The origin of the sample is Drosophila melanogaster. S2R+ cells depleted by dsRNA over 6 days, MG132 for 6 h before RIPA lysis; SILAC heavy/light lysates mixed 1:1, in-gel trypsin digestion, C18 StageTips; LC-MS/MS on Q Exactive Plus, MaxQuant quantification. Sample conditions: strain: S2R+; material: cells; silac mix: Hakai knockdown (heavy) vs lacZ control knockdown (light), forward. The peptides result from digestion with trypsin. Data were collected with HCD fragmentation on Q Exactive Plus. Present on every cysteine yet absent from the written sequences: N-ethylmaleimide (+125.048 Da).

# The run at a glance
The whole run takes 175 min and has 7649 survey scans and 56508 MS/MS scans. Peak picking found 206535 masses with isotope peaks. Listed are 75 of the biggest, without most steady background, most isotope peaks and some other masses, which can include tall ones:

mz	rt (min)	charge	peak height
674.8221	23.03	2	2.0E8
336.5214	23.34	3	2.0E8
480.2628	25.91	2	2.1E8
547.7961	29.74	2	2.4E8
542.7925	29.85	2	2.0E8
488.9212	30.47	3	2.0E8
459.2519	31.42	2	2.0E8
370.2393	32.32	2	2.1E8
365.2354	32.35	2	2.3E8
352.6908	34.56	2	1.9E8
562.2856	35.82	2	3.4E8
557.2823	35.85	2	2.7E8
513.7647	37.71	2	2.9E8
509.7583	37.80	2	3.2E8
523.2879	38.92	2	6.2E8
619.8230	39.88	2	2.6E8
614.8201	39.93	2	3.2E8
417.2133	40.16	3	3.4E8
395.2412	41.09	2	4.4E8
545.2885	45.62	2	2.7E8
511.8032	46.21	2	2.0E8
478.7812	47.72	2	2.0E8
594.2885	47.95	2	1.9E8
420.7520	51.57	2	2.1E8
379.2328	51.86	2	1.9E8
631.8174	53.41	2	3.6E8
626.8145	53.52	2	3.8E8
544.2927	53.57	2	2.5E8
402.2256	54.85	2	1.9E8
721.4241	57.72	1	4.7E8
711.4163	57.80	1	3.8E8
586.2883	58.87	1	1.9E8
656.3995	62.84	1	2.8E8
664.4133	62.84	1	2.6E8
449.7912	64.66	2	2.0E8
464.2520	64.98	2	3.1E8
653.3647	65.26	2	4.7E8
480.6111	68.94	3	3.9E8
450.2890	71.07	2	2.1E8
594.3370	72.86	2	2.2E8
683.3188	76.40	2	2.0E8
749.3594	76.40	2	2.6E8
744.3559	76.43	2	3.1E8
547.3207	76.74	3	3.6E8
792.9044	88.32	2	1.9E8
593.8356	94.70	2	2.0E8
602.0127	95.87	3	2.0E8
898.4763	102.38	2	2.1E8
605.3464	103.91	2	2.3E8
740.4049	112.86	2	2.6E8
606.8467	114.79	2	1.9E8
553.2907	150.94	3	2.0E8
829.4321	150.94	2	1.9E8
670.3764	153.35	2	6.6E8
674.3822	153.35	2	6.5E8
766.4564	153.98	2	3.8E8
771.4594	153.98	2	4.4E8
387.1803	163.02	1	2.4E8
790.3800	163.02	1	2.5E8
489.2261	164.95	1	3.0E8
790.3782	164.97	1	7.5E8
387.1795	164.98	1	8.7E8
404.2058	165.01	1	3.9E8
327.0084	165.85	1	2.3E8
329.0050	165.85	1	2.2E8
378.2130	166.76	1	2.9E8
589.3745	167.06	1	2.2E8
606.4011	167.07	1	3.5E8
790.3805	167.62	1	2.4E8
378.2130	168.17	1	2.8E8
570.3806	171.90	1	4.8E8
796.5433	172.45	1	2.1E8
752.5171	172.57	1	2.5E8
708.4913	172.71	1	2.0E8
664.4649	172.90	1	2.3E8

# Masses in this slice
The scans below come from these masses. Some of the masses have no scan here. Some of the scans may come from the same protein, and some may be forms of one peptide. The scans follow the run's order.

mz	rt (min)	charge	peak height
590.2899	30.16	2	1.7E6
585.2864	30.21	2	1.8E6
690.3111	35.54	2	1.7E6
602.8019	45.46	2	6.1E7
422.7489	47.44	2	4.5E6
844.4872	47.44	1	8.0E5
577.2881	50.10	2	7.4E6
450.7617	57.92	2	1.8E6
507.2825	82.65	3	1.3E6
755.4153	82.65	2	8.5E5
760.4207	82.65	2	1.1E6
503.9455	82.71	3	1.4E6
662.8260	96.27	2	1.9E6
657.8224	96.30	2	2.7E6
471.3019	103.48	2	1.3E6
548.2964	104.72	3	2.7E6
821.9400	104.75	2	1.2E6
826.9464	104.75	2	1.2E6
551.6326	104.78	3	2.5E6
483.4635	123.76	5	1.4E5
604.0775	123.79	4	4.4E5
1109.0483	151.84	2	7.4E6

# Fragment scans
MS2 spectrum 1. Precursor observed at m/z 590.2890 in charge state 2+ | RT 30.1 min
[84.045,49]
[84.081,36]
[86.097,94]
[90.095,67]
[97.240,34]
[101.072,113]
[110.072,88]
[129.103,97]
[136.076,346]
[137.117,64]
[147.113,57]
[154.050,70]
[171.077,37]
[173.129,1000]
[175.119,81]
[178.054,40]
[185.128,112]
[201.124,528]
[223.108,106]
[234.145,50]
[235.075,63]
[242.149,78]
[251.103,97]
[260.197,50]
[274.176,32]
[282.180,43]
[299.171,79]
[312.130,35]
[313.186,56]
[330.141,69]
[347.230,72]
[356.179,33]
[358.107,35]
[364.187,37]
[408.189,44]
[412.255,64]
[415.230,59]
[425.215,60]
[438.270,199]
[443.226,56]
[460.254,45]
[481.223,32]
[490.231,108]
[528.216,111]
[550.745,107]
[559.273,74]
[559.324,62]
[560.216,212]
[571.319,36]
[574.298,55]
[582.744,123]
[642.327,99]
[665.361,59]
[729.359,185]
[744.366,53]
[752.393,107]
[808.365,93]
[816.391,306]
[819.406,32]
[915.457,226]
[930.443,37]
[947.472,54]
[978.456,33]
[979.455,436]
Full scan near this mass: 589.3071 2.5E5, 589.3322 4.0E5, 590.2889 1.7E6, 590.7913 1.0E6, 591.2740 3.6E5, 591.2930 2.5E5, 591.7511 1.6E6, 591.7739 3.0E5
Peptide matches: {"TVYSSGM[+15.9949]PVGR[+10.0083]": "99%"}
Peak annotations: 185.128 y1, 242.149 y2, 438.270 y4, 642.327 y6, 729.359 y7, 816.391 y8, 979.455 y9, 490.231 y9(2+), 201.124 b2, 364.187 b3, 665.361 y7-CH4SO, 356.179 y7-H2O(2+), 752.393 y8-CH4SO, 915.457 y9-CH4SO, 481.223 y9-H2O(2+), 173.129 a2, 223.108 internal YS-CO, 251.103 internal YS, 136.076 imm. Y

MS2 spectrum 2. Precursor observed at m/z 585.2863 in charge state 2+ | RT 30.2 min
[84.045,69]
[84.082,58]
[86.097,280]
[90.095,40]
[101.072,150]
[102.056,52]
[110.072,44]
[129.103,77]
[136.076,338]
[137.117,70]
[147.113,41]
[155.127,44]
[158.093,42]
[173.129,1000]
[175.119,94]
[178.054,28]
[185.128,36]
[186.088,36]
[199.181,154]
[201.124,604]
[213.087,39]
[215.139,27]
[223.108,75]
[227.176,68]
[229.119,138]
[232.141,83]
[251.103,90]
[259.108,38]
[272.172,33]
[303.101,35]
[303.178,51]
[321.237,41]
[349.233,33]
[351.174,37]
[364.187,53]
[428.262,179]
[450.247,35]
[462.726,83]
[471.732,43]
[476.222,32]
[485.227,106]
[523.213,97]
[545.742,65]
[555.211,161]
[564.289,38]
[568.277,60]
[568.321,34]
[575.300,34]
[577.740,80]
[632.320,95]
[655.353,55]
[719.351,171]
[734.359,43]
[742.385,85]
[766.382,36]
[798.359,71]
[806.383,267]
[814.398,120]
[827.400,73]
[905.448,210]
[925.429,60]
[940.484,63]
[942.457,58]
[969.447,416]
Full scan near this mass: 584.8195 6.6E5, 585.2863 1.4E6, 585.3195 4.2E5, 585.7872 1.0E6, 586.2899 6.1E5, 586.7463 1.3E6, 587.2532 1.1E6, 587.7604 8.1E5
Compared with scan 1, this peptide measures about 10.01 Da lighter. The peaks in common include scan 1's b2 and b3. Shifted by that mass: that scan's y1 to 175.119, y2 to 232.141, y4 to 428.262, y6 to 632.320, y7 to 719.351.
Peptide matches: {"TVYSSGM[+15.9949]PVGR": "99%"}
Peak annotations: 175.119 y1, 232.141 y2, 428.262 y4, 575.300 y5, 632.320 y6, 719.351 y7, 806.383 y8, 969.447 y9, 485.227 y9(2+), 201.124 b2, 364.187 b3, 158.093 y1-NH3, 568.321 y6-CH4SO, 655.353 y7-CH4SO, 351.174 y7-H2O(2+), 742.385 y8-CH4SO, 905.448 y9-CH4SO, 476.222 y9-H2O(2+), 173.129 a2, 223.108 internal YS-CO, 251.103 internal YS, 136.076 imm. Y

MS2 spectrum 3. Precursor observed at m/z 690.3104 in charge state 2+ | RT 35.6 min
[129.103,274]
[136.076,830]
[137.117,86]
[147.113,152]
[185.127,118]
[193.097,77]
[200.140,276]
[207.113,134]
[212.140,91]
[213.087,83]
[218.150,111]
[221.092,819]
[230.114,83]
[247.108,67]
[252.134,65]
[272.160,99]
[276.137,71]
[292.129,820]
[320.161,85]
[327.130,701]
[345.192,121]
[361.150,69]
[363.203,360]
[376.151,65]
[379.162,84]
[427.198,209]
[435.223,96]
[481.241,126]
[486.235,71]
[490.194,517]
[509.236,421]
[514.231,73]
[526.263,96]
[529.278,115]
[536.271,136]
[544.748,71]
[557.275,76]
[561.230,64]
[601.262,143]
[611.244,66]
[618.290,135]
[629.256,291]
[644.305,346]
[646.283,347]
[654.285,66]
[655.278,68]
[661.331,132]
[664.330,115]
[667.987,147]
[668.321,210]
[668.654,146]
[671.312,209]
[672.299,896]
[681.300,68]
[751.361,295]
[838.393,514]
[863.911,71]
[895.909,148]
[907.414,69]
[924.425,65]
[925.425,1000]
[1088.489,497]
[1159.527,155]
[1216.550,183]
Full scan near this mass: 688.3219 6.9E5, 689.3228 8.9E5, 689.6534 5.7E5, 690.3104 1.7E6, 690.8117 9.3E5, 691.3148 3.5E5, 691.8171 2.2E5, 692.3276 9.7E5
Peptide matches: {"YGAYSSSQTYSR[+10.0083]": "99%"}
Peak annotations: 185.127 y1, 272.160 y2, 435.223 y3, 536.271 y4, 664.330 y5, 751.361 y6, 838.393 y7, 925.425 y8, 1088.489 y9, 544.748 y9(2+), 1159.527 y10, 1216.550 y11, 221.092 b2, 292.129 b3, 629.256 b6, 907.414 y8-H2O, 611.244 b6-H2O, 193.097 a2, 601.262 a6, 681.300 precursor-H2O(2+), 230.114 internal QT, 379.162 internal GAYS, 136.076 imm. Y

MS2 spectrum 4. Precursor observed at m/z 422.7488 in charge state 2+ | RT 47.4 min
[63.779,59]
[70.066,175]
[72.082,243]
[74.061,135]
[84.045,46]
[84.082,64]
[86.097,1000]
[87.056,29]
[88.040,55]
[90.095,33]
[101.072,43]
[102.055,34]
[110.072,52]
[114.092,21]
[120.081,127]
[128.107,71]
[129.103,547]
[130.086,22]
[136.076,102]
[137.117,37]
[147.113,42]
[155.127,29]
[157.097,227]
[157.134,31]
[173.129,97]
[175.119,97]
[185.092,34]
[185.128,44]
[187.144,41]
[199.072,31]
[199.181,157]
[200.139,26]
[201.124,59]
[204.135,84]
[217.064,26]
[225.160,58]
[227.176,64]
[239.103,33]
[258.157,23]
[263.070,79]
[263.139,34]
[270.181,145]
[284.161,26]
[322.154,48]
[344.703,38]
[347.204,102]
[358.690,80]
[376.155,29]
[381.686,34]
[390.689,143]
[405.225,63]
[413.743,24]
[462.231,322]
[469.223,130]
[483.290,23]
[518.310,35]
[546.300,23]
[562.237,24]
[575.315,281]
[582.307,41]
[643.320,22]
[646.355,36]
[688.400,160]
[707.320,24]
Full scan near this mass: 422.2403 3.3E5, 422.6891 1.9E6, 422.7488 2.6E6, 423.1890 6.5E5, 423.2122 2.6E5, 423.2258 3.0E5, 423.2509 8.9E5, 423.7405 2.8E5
Peptide matches: {"GVLLDTAR": "95%"}
Peak annotations: 175.119 y1, 347.204 y3, 462.231 y4, 575.315 y5, 688.400 y6, 344.703 y6(2+), 157.097 b2, 270.181 b3, 129.103 a2, 413.743 precursor-H2O(2+), 199.181 internal LL-CO, 227.176 internal LL, 72.082 imm. V, 74.061 imm. T, 86.097 imm. L/I, 88.040 imm. D

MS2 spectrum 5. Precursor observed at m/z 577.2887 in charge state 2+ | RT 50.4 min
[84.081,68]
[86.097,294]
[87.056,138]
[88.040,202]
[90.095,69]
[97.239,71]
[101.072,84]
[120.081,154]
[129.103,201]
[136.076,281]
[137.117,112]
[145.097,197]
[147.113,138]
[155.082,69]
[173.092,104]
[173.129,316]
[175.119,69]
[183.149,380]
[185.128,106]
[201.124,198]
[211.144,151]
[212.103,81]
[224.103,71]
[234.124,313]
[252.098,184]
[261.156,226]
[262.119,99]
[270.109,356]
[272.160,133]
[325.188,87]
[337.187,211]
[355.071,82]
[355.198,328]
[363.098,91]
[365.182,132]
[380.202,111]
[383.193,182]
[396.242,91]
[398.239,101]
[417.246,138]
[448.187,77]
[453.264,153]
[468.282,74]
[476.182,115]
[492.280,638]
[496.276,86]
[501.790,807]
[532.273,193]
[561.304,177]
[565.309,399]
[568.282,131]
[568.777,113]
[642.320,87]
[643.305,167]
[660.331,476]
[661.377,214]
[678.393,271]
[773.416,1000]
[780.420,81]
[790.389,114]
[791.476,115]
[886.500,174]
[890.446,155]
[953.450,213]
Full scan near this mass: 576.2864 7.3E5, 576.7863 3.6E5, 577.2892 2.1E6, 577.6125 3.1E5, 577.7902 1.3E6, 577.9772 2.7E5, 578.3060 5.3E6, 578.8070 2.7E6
Relative to scan 2, this peptide measures about 16.00 Da lighter. Recurring here: scan 2's b2 and y1. Moved by the same mass: that scan's y8 to 790.389, y9 to 953.450.
Peptide matches: {"TVYSSGMPVGR": "90%"}
Peak annotations: 175.119 y1, 790.389 y8, 953.450 y9, 201.124 b2, 173.129 a2, 568.282 precursor-H2O(2+), 568.777 precursor-NH3(2+), 136.076 imm. Y

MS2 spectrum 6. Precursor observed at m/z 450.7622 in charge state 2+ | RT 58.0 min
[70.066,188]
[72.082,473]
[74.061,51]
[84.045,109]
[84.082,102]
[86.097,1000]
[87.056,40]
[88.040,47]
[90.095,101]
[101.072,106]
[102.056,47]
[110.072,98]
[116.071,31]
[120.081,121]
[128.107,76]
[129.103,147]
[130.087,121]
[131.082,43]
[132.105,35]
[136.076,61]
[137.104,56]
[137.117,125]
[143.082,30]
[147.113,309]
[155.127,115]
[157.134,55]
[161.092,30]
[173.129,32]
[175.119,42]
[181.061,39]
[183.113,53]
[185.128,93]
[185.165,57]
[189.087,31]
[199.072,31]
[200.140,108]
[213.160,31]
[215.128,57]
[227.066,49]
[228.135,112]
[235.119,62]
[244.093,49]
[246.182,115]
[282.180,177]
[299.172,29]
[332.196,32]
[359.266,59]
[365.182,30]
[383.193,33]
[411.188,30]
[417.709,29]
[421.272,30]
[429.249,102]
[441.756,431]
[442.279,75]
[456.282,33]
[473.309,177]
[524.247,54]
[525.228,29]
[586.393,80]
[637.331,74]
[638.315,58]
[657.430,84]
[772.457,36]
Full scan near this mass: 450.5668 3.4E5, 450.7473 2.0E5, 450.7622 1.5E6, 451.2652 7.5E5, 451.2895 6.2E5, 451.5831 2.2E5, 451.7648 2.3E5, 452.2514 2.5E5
Peptide matches: {"QDALNLVK": "99%"}
Peak annotations: 147.113 y1, 246.182 y2, 359.266 y3, 473.309 y4, 586.393 y5, 657.430 y6, 772.457 y7, 244.093 b2, 129.103 y1-H2O, 130.087 y1-NH3, 456.282 y4-NH3, 227.066 b2-NH3, 411.188 b4-NH3, 524.247 b5-H2O, 525.228 b5-NH3, 637.331 b6-H2O, 638.315 b6-NH3, 101.072 a1, 441.756 precursor-H2O(2+), 157.134 internal AL-CO, 185.128 internal AL, 185.165 internal LV-CO, 200.140 internal LN-CO, 213.160 internal LV, 228.135 internal LN, 299.172 internal ALN, 72.082 imm. V, 84.045 imm. Q-NH3, 84.082 imm. K-NH3, 86.097 imm. L/I, 87.056 imm. N, 88.040 imm. D

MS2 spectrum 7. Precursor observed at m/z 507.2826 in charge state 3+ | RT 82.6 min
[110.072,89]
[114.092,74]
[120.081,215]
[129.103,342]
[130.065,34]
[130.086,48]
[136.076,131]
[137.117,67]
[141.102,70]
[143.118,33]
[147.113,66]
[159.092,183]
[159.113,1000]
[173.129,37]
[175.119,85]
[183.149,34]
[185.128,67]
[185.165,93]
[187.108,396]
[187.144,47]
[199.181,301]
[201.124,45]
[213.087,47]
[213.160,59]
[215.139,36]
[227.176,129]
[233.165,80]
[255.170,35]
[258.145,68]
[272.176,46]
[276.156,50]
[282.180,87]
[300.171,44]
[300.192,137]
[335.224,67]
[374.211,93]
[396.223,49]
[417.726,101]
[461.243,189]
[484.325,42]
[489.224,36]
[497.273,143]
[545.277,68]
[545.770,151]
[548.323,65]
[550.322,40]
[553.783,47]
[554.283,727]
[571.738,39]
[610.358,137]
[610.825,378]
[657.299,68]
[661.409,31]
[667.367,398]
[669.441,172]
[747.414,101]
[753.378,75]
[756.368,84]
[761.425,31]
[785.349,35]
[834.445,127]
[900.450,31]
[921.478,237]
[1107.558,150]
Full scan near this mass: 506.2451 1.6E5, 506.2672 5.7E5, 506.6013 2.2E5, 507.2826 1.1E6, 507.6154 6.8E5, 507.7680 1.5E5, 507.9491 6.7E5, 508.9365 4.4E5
Peptide matches: {"SVIIWSSHLTNPR[+10.0083]": "99%"}
Peak annotations: 185.128 y1, 282.180 y2, 396.223 y3, 497.273 y4, 610.358 y5, 747.414 y6, 374.211 y6(2+), 834.445 y7, 417.726 y7(2+), 921.478 y8, 461.243 y8(2+), 1107.558 y9, 554.283 y9(2+), 610.825 y10(2+), 667.367 y11(2+), 187.108 b2, 300.192 b3, 545.277 y9-H2O(2+), 545.770 y9-NH3(2+), 159.113 a2, 185.165 internal VI-CO, 187.144 internal LT-CO, 199.181 internal II-CO, 213.160 internal VI, 215.139 internal LT, 227.176 internal II, 272.176 internal IW-CO, 300.171 internal IW, 110.072 imm. H, 159.092 imm. W

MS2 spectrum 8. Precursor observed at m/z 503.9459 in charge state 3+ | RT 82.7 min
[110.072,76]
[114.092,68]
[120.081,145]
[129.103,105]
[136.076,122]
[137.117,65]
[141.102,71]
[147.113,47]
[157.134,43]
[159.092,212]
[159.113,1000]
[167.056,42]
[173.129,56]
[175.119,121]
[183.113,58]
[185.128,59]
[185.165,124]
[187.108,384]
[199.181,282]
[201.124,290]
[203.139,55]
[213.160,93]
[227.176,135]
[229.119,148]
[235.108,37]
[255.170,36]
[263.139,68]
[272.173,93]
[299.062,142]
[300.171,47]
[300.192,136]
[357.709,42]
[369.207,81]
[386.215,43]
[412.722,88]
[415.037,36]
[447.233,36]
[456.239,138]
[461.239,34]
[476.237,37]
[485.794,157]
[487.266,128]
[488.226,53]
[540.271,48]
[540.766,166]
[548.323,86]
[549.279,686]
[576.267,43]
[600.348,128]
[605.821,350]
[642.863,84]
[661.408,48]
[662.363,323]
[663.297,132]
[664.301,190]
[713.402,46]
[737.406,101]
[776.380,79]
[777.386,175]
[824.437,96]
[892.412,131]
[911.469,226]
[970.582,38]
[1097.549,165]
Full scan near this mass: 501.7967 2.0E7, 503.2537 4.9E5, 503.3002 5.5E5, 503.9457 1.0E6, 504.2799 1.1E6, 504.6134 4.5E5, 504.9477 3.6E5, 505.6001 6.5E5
Against scan 7, the neutral mass is about 10.01 Da lighter. Shared peaks include that scan's b2 and b3. Moved by the same mass: scan 7's y1 to 175.119, y2 to 272.173, y3 to 386.215, y4 to 487.266, y5 to 600.348.
Peptide matches: {"SVIIWSSHLTNPR": "99%"}
Peak annotations: 175.119 y1, 272.173 y2, 386.215 y3, 487.266 y4, 600.348 y5, 737.406 y6, 369.207 y6(2+), 824.437 y7, 412.722 y7(2+), 911.469 y8, 456.239 y8(2+), 1097.549 y9, 549.279 y9(2+), 605.821 y10(2+), 662.363 y11(2+), 187.108 b2, 300.192 b3, 447.233 y8-H2O(2+), 540.271 y9-H2O(2+), 540.766 y9-NH3(2+), 159.113 a2, 185.165 internal VI-CO, 199.181 internal II-CO, 213.160 internal VI, 227.176 internal II, 300.171 internal IW, 110.072 imm. H, 159.092 imm. W

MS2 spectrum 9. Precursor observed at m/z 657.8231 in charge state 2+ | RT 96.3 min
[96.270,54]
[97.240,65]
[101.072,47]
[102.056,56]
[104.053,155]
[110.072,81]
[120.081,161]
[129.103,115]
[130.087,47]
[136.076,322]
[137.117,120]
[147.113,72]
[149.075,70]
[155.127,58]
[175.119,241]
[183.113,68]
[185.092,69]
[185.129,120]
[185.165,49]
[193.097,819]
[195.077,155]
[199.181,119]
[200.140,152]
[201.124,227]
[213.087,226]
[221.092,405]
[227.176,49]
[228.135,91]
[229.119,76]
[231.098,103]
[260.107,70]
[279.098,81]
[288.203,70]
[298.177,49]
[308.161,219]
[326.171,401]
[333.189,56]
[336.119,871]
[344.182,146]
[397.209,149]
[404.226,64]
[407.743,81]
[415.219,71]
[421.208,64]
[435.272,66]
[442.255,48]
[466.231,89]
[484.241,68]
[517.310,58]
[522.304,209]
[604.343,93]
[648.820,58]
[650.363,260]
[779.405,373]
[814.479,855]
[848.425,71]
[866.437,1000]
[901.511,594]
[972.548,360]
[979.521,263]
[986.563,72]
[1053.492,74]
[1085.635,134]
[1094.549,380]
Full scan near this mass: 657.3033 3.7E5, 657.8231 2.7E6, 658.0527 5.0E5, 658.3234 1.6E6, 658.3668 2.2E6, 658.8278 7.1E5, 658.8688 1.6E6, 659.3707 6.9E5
Peptide matches: {"GYDLSEQSFLR": "99%"}
Peak annotations: 175.119 y1, 288.203 y2, 435.272 y3, 522.304 y4, 650.363 y5, 779.405 y6, 866.437 y7, 979.521 y8, 1094.549 y9, 221.092 b2, 336.119 b3, 848.425 y7-H2O, 193.097 a2, 648.820 precursor-H2O(2+), 183.113 internal LS-H2O, 201.124 internal LS, 229.119 internal DL, 279.098 internal YD, 101.072 imm. Q, 102.056 imm. E, 120.081 imm. F, 136.076 imm. Y

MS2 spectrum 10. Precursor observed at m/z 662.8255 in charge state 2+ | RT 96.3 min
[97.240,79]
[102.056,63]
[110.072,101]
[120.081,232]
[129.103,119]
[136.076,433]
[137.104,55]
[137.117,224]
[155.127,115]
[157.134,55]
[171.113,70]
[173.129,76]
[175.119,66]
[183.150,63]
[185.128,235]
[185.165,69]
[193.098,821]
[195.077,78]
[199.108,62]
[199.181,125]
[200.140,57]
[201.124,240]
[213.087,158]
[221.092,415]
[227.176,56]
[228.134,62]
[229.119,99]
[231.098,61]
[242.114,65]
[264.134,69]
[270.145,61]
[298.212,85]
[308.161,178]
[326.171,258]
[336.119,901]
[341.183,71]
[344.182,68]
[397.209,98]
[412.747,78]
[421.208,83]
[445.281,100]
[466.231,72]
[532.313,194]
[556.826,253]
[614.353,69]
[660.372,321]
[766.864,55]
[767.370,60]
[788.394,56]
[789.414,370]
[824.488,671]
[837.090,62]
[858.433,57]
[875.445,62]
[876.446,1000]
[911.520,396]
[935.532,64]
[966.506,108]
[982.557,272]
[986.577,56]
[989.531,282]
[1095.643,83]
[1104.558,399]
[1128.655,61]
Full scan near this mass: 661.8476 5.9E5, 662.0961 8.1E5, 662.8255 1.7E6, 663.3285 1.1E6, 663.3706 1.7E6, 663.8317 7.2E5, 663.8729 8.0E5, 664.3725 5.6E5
Compared with scan 9, the neutral mass is about 10.00 Da heavier. Recurring here: scan 9's b2 and b3. Shifted by that mass: that scan's y1 to 185.128, y2 to 298.212, y3 to 445.281, y4 to 532.313, y5 to 660.372.
Peptide matches: {"GYDLSEQSFLR[+10.0083]": "99%"}
Peak annotations: 185.128 y1, 298.212 y2, 445.281 y3, 532.313 y4, 660.372 y5, 789.414 y6, 876.446 y7, 989.531 y8, 1104.558 y9, 221.092 b2, 336.119 b3, 858.433 y7-H2O, 193.098 a2, 173.129 internal LS-CO, 201.124 internal LS, 229.119 internal DL, 102.056 imm. E, 120.081 imm. F, 136.076 imm. Y

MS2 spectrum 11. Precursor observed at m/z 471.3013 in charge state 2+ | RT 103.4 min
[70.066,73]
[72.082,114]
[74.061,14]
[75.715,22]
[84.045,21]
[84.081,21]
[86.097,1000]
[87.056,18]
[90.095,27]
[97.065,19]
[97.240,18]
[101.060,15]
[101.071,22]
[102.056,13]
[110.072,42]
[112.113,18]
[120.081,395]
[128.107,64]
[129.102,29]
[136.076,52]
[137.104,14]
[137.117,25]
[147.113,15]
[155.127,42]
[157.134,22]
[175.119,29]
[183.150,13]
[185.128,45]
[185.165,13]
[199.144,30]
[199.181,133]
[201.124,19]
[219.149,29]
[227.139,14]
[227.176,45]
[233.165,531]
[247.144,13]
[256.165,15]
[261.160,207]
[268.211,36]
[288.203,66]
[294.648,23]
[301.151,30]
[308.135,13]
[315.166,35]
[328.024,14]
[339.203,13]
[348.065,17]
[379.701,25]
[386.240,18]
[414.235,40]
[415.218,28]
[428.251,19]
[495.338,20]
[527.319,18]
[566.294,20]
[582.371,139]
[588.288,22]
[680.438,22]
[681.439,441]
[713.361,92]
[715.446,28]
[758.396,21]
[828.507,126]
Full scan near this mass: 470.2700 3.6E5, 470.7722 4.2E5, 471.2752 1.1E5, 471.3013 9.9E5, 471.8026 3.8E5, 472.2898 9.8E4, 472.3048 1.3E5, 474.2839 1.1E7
Peptide matches: {"LFVSNLLK[+8.0142]": "99%"}
Peak annotations: 155.127 y1, 268.211 y2, 495.338 y4, 582.371 y5, 681.439 y6, 828.507 y7, 261.160 b2, 137.117 y1-H2O, 233.165 a2, 199.181 internal LL-CO, 219.149 internal FV-CO, 227.176 internal LL, 247.144 internal FV, 301.151 internal VSN, 315.166 internal SNL, 414.235 internal VSNL, 428.251 internal SNLL, 72.082 imm. V, 86.097 imm. L/I, 87.056 imm. N, 120.081 imm. F

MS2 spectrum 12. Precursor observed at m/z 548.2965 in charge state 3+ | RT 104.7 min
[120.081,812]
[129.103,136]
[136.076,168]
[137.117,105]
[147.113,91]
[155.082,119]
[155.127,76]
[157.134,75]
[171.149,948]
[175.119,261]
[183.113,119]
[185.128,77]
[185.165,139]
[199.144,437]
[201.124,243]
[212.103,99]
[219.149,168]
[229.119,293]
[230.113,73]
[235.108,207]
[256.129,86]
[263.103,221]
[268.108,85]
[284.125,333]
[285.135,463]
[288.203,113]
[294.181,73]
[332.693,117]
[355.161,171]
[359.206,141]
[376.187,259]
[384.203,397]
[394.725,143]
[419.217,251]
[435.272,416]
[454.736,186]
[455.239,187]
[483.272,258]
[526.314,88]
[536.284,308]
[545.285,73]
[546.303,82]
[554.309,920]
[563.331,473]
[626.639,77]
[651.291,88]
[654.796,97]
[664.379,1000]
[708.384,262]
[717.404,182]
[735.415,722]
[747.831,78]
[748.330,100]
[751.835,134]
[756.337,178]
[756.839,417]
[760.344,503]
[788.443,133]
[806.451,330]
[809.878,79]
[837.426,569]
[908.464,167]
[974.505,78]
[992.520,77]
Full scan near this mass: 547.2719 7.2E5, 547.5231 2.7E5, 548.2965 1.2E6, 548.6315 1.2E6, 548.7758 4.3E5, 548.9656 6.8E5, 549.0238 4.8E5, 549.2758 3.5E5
Peptide matches: {"FHVVAPGEAATQFLR": "99%"}
Peak annotations: 175.119 y1, 288.203 y2, 435.272 y3, 563.331 y4, 664.379 y5, 332.693 y5(2+), 735.415 y6, 806.451 y7, 992.520 y9, 545.285 y10(2+), 285.135 b2, 384.203 b3, 483.272 b4, 554.309 b5, 708.384 b7, 837.426 b8, 419.217 b8(2+), 908.464 b9, 454.736 b9(2+), 546.303 y4-NH3, 717.404 y6-H2O, 359.206 y6-H2O(2+), 788.443 y7-H2O, 394.725 y7-H2O(2+), 974.505 y9-H2O, 536.284 y10-H2O(2+), 526.314 a5, 155.082 internal PG, 171.149 internal VV-CO, 199.144 internal VV, 212.103 internal TQ-H2O, 230.113 internal TQ, 284.125 internal PGE, 355.161 internal APGE, 120.081 imm. F, 455.239 b9(2+) M+1

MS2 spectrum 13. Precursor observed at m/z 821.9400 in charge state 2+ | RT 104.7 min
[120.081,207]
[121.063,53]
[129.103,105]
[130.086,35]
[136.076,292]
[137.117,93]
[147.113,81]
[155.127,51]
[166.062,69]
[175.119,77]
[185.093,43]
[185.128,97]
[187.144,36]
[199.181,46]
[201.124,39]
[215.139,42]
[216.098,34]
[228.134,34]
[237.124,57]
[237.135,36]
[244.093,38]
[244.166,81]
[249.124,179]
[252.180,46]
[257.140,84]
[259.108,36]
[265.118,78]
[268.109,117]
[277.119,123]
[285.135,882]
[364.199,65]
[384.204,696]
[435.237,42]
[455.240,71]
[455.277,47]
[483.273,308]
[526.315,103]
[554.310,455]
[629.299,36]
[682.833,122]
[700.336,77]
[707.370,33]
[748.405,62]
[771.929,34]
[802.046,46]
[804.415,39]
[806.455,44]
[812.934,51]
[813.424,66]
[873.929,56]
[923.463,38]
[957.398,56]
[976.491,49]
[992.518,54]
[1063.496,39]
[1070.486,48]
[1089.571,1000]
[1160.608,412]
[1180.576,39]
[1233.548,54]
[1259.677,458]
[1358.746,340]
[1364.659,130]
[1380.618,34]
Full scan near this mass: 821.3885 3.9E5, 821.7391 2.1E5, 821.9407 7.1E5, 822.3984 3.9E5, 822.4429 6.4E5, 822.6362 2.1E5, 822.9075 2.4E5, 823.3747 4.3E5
The same neutral mass as scan 12, in a different charge state and at about the same time. The peaks in common include scan 12's b2, b3, b4, b5, y1, y7 and y9.
Peptide matches: {"FHVVAPGEAATQFLR": "99%"}
Peak annotations: 175.119 y1, 806.455 y7, 992.518 y9, 1089.571 y10, 1160.608 y11, 1259.677 y12, 1358.746 y13, 748.405 y14(2+), 285.135 b2, 384.204 b3, 483.273 b4, 554.310 b5, 257.140 a2, 455.277 a4, 526.315 a5, 812.934 precursor-H2O(2+), 813.424 precursor-NH3(2+), 237.135 internal HV, 120.081 imm. F

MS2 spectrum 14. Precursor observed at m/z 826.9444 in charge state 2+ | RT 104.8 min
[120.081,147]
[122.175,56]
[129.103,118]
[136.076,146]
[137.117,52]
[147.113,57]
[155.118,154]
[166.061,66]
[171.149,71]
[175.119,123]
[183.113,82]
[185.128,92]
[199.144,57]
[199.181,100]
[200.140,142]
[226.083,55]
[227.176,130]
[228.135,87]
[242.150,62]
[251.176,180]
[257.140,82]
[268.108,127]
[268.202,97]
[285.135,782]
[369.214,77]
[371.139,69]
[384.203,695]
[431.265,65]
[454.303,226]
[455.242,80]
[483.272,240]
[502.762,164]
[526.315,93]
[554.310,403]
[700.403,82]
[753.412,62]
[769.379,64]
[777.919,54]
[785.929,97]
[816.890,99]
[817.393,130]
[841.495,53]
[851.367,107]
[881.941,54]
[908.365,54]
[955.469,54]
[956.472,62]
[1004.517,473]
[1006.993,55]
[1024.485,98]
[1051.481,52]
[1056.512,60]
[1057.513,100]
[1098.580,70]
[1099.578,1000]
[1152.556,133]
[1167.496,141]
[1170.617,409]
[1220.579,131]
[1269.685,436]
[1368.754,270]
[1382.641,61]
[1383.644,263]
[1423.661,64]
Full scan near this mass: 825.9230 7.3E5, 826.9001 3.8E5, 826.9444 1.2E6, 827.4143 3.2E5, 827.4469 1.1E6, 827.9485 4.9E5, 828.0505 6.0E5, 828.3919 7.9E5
Relative to scan 12, the neutral mass is about 10.01 Da heavier. The peaks in common include scan 12's b2, b3, b4 and b5. Moved by the same mass: that scan's y1 to 185.128.
Peptide matches: {"FHVVAPGEAATQFLR[+10.0083]": "90%"}
Peak annotations: 185.128 y1, 1099.578 y10, 1170.617 y11, 1269.685 y12, 1368.754 y13, 753.412 y14(2+), 285.135 b2, 384.203 b3, 483.272 b4, 554.310 b5, 257.140 a2, 526.315 a5, 171.149 internal VV-CO, 199.144 internal VV, 120.081 imm. F

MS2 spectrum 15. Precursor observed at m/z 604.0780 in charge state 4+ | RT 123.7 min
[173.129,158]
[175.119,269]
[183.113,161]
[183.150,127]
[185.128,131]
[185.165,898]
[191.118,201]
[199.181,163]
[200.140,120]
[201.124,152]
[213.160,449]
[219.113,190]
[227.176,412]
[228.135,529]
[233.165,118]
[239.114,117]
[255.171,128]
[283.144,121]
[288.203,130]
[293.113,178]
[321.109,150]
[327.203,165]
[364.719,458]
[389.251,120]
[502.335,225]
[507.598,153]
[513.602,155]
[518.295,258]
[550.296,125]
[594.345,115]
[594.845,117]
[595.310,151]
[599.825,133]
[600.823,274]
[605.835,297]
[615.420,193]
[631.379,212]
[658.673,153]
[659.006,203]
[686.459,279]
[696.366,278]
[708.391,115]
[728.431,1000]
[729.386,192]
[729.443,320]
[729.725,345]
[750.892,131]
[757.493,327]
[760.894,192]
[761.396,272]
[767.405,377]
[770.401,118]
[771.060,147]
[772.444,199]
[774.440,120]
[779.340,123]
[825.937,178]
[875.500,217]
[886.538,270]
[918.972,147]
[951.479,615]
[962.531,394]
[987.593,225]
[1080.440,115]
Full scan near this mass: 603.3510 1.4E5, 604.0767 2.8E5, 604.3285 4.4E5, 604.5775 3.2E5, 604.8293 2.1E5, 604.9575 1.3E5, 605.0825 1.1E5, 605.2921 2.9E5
Peptide matches: {"LNVLHWHVVDTHSFPLEITR": "99%"}
Peak annotations: 175.119 y1, 389.251 y3, 518.295 y4, 631.379 y5, 728.431 y6, 364.719 y6(2+), 875.500 y7, 962.531 y8, 550.296 y9(2+), 600.823 y10(2+), 825.937 y14(2+), 918.972 y15(2+), 658.673 y16(3+), 696.366 y17(3+), 729.386 y18(3+), 767.405 y19(3+), 228.135 b2, 327.203 b3, 513.602 b13(3+), 760.894 b13-H2O(2+), 200.140 a2, 599.825 precursor-NH3(4+), 185.165 internal VL-CO, 213.160 internal VL, 239.114 internal TH, 659.006 y16(3+) M+1, 729.725 y18(3+) M+1, 761.396 b13-H2O(2+) M+1

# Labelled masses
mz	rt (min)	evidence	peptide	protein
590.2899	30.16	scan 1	TVYSSGM[+15.9949]PVGR[+10.0083]	Hexo2
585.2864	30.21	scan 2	TVYSSGM[+15.9949]PVGR	Hexo2
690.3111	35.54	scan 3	YGAYSSSQTYSR[+10.0083]	Hexo2
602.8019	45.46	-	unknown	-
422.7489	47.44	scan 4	GVLLDTAR	Hexo2
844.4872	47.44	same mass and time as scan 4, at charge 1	GVLLDTAR	Hexo2
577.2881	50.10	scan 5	TVYSSGMPVGR	Hexo2
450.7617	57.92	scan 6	QDALNLVK	Hexo2
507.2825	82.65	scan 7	SVIIWSSHLTNPR[+10.0083]	Hexo2
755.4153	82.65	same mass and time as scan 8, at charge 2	SVIIWSSHLTNPR	Hexo2
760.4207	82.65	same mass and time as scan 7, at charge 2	SVIIWSSHLTNPR[+10.0083]	Hexo2
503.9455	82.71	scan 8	SVIIWSSHLTNPR	Hexo2
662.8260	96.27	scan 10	GYDLSEQSFLR[+10.0083]	Hexo2
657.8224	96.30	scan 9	GYDLSEQSFLR	Hexo2
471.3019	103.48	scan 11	LFVSNLLK[+8.0142]	Hexo2
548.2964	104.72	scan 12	FHVVAPGEAATQFLR	Hexo2
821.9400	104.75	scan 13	FHVVAPGEAATQFLR	Hexo2
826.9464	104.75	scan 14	FHVVAPGEAATQFLR[+10.0083]	Hexo2
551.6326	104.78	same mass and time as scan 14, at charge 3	FHVVAPGEAATQFLR[+10.0083]	Hexo2
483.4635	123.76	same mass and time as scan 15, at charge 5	LNVLHWHVVDTHSFPLEITR	Hexo2
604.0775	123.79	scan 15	LNVLHWHVVDTHSFPLEITR	Hexo2
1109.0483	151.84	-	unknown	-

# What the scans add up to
- Scans 1, 2, 3, 4, 5, 6, 7, 8, 9, 10, 11, 12, 13, 14 and 15: 9 peptides of beta-N-acetylhexosaminidase (Hexo2, Q9W3C4). These scans cover residues 118-132, 137-144, 239-246, 266-285, 292-311, 420-430, 459-471 and 530-540 of its 622 residues.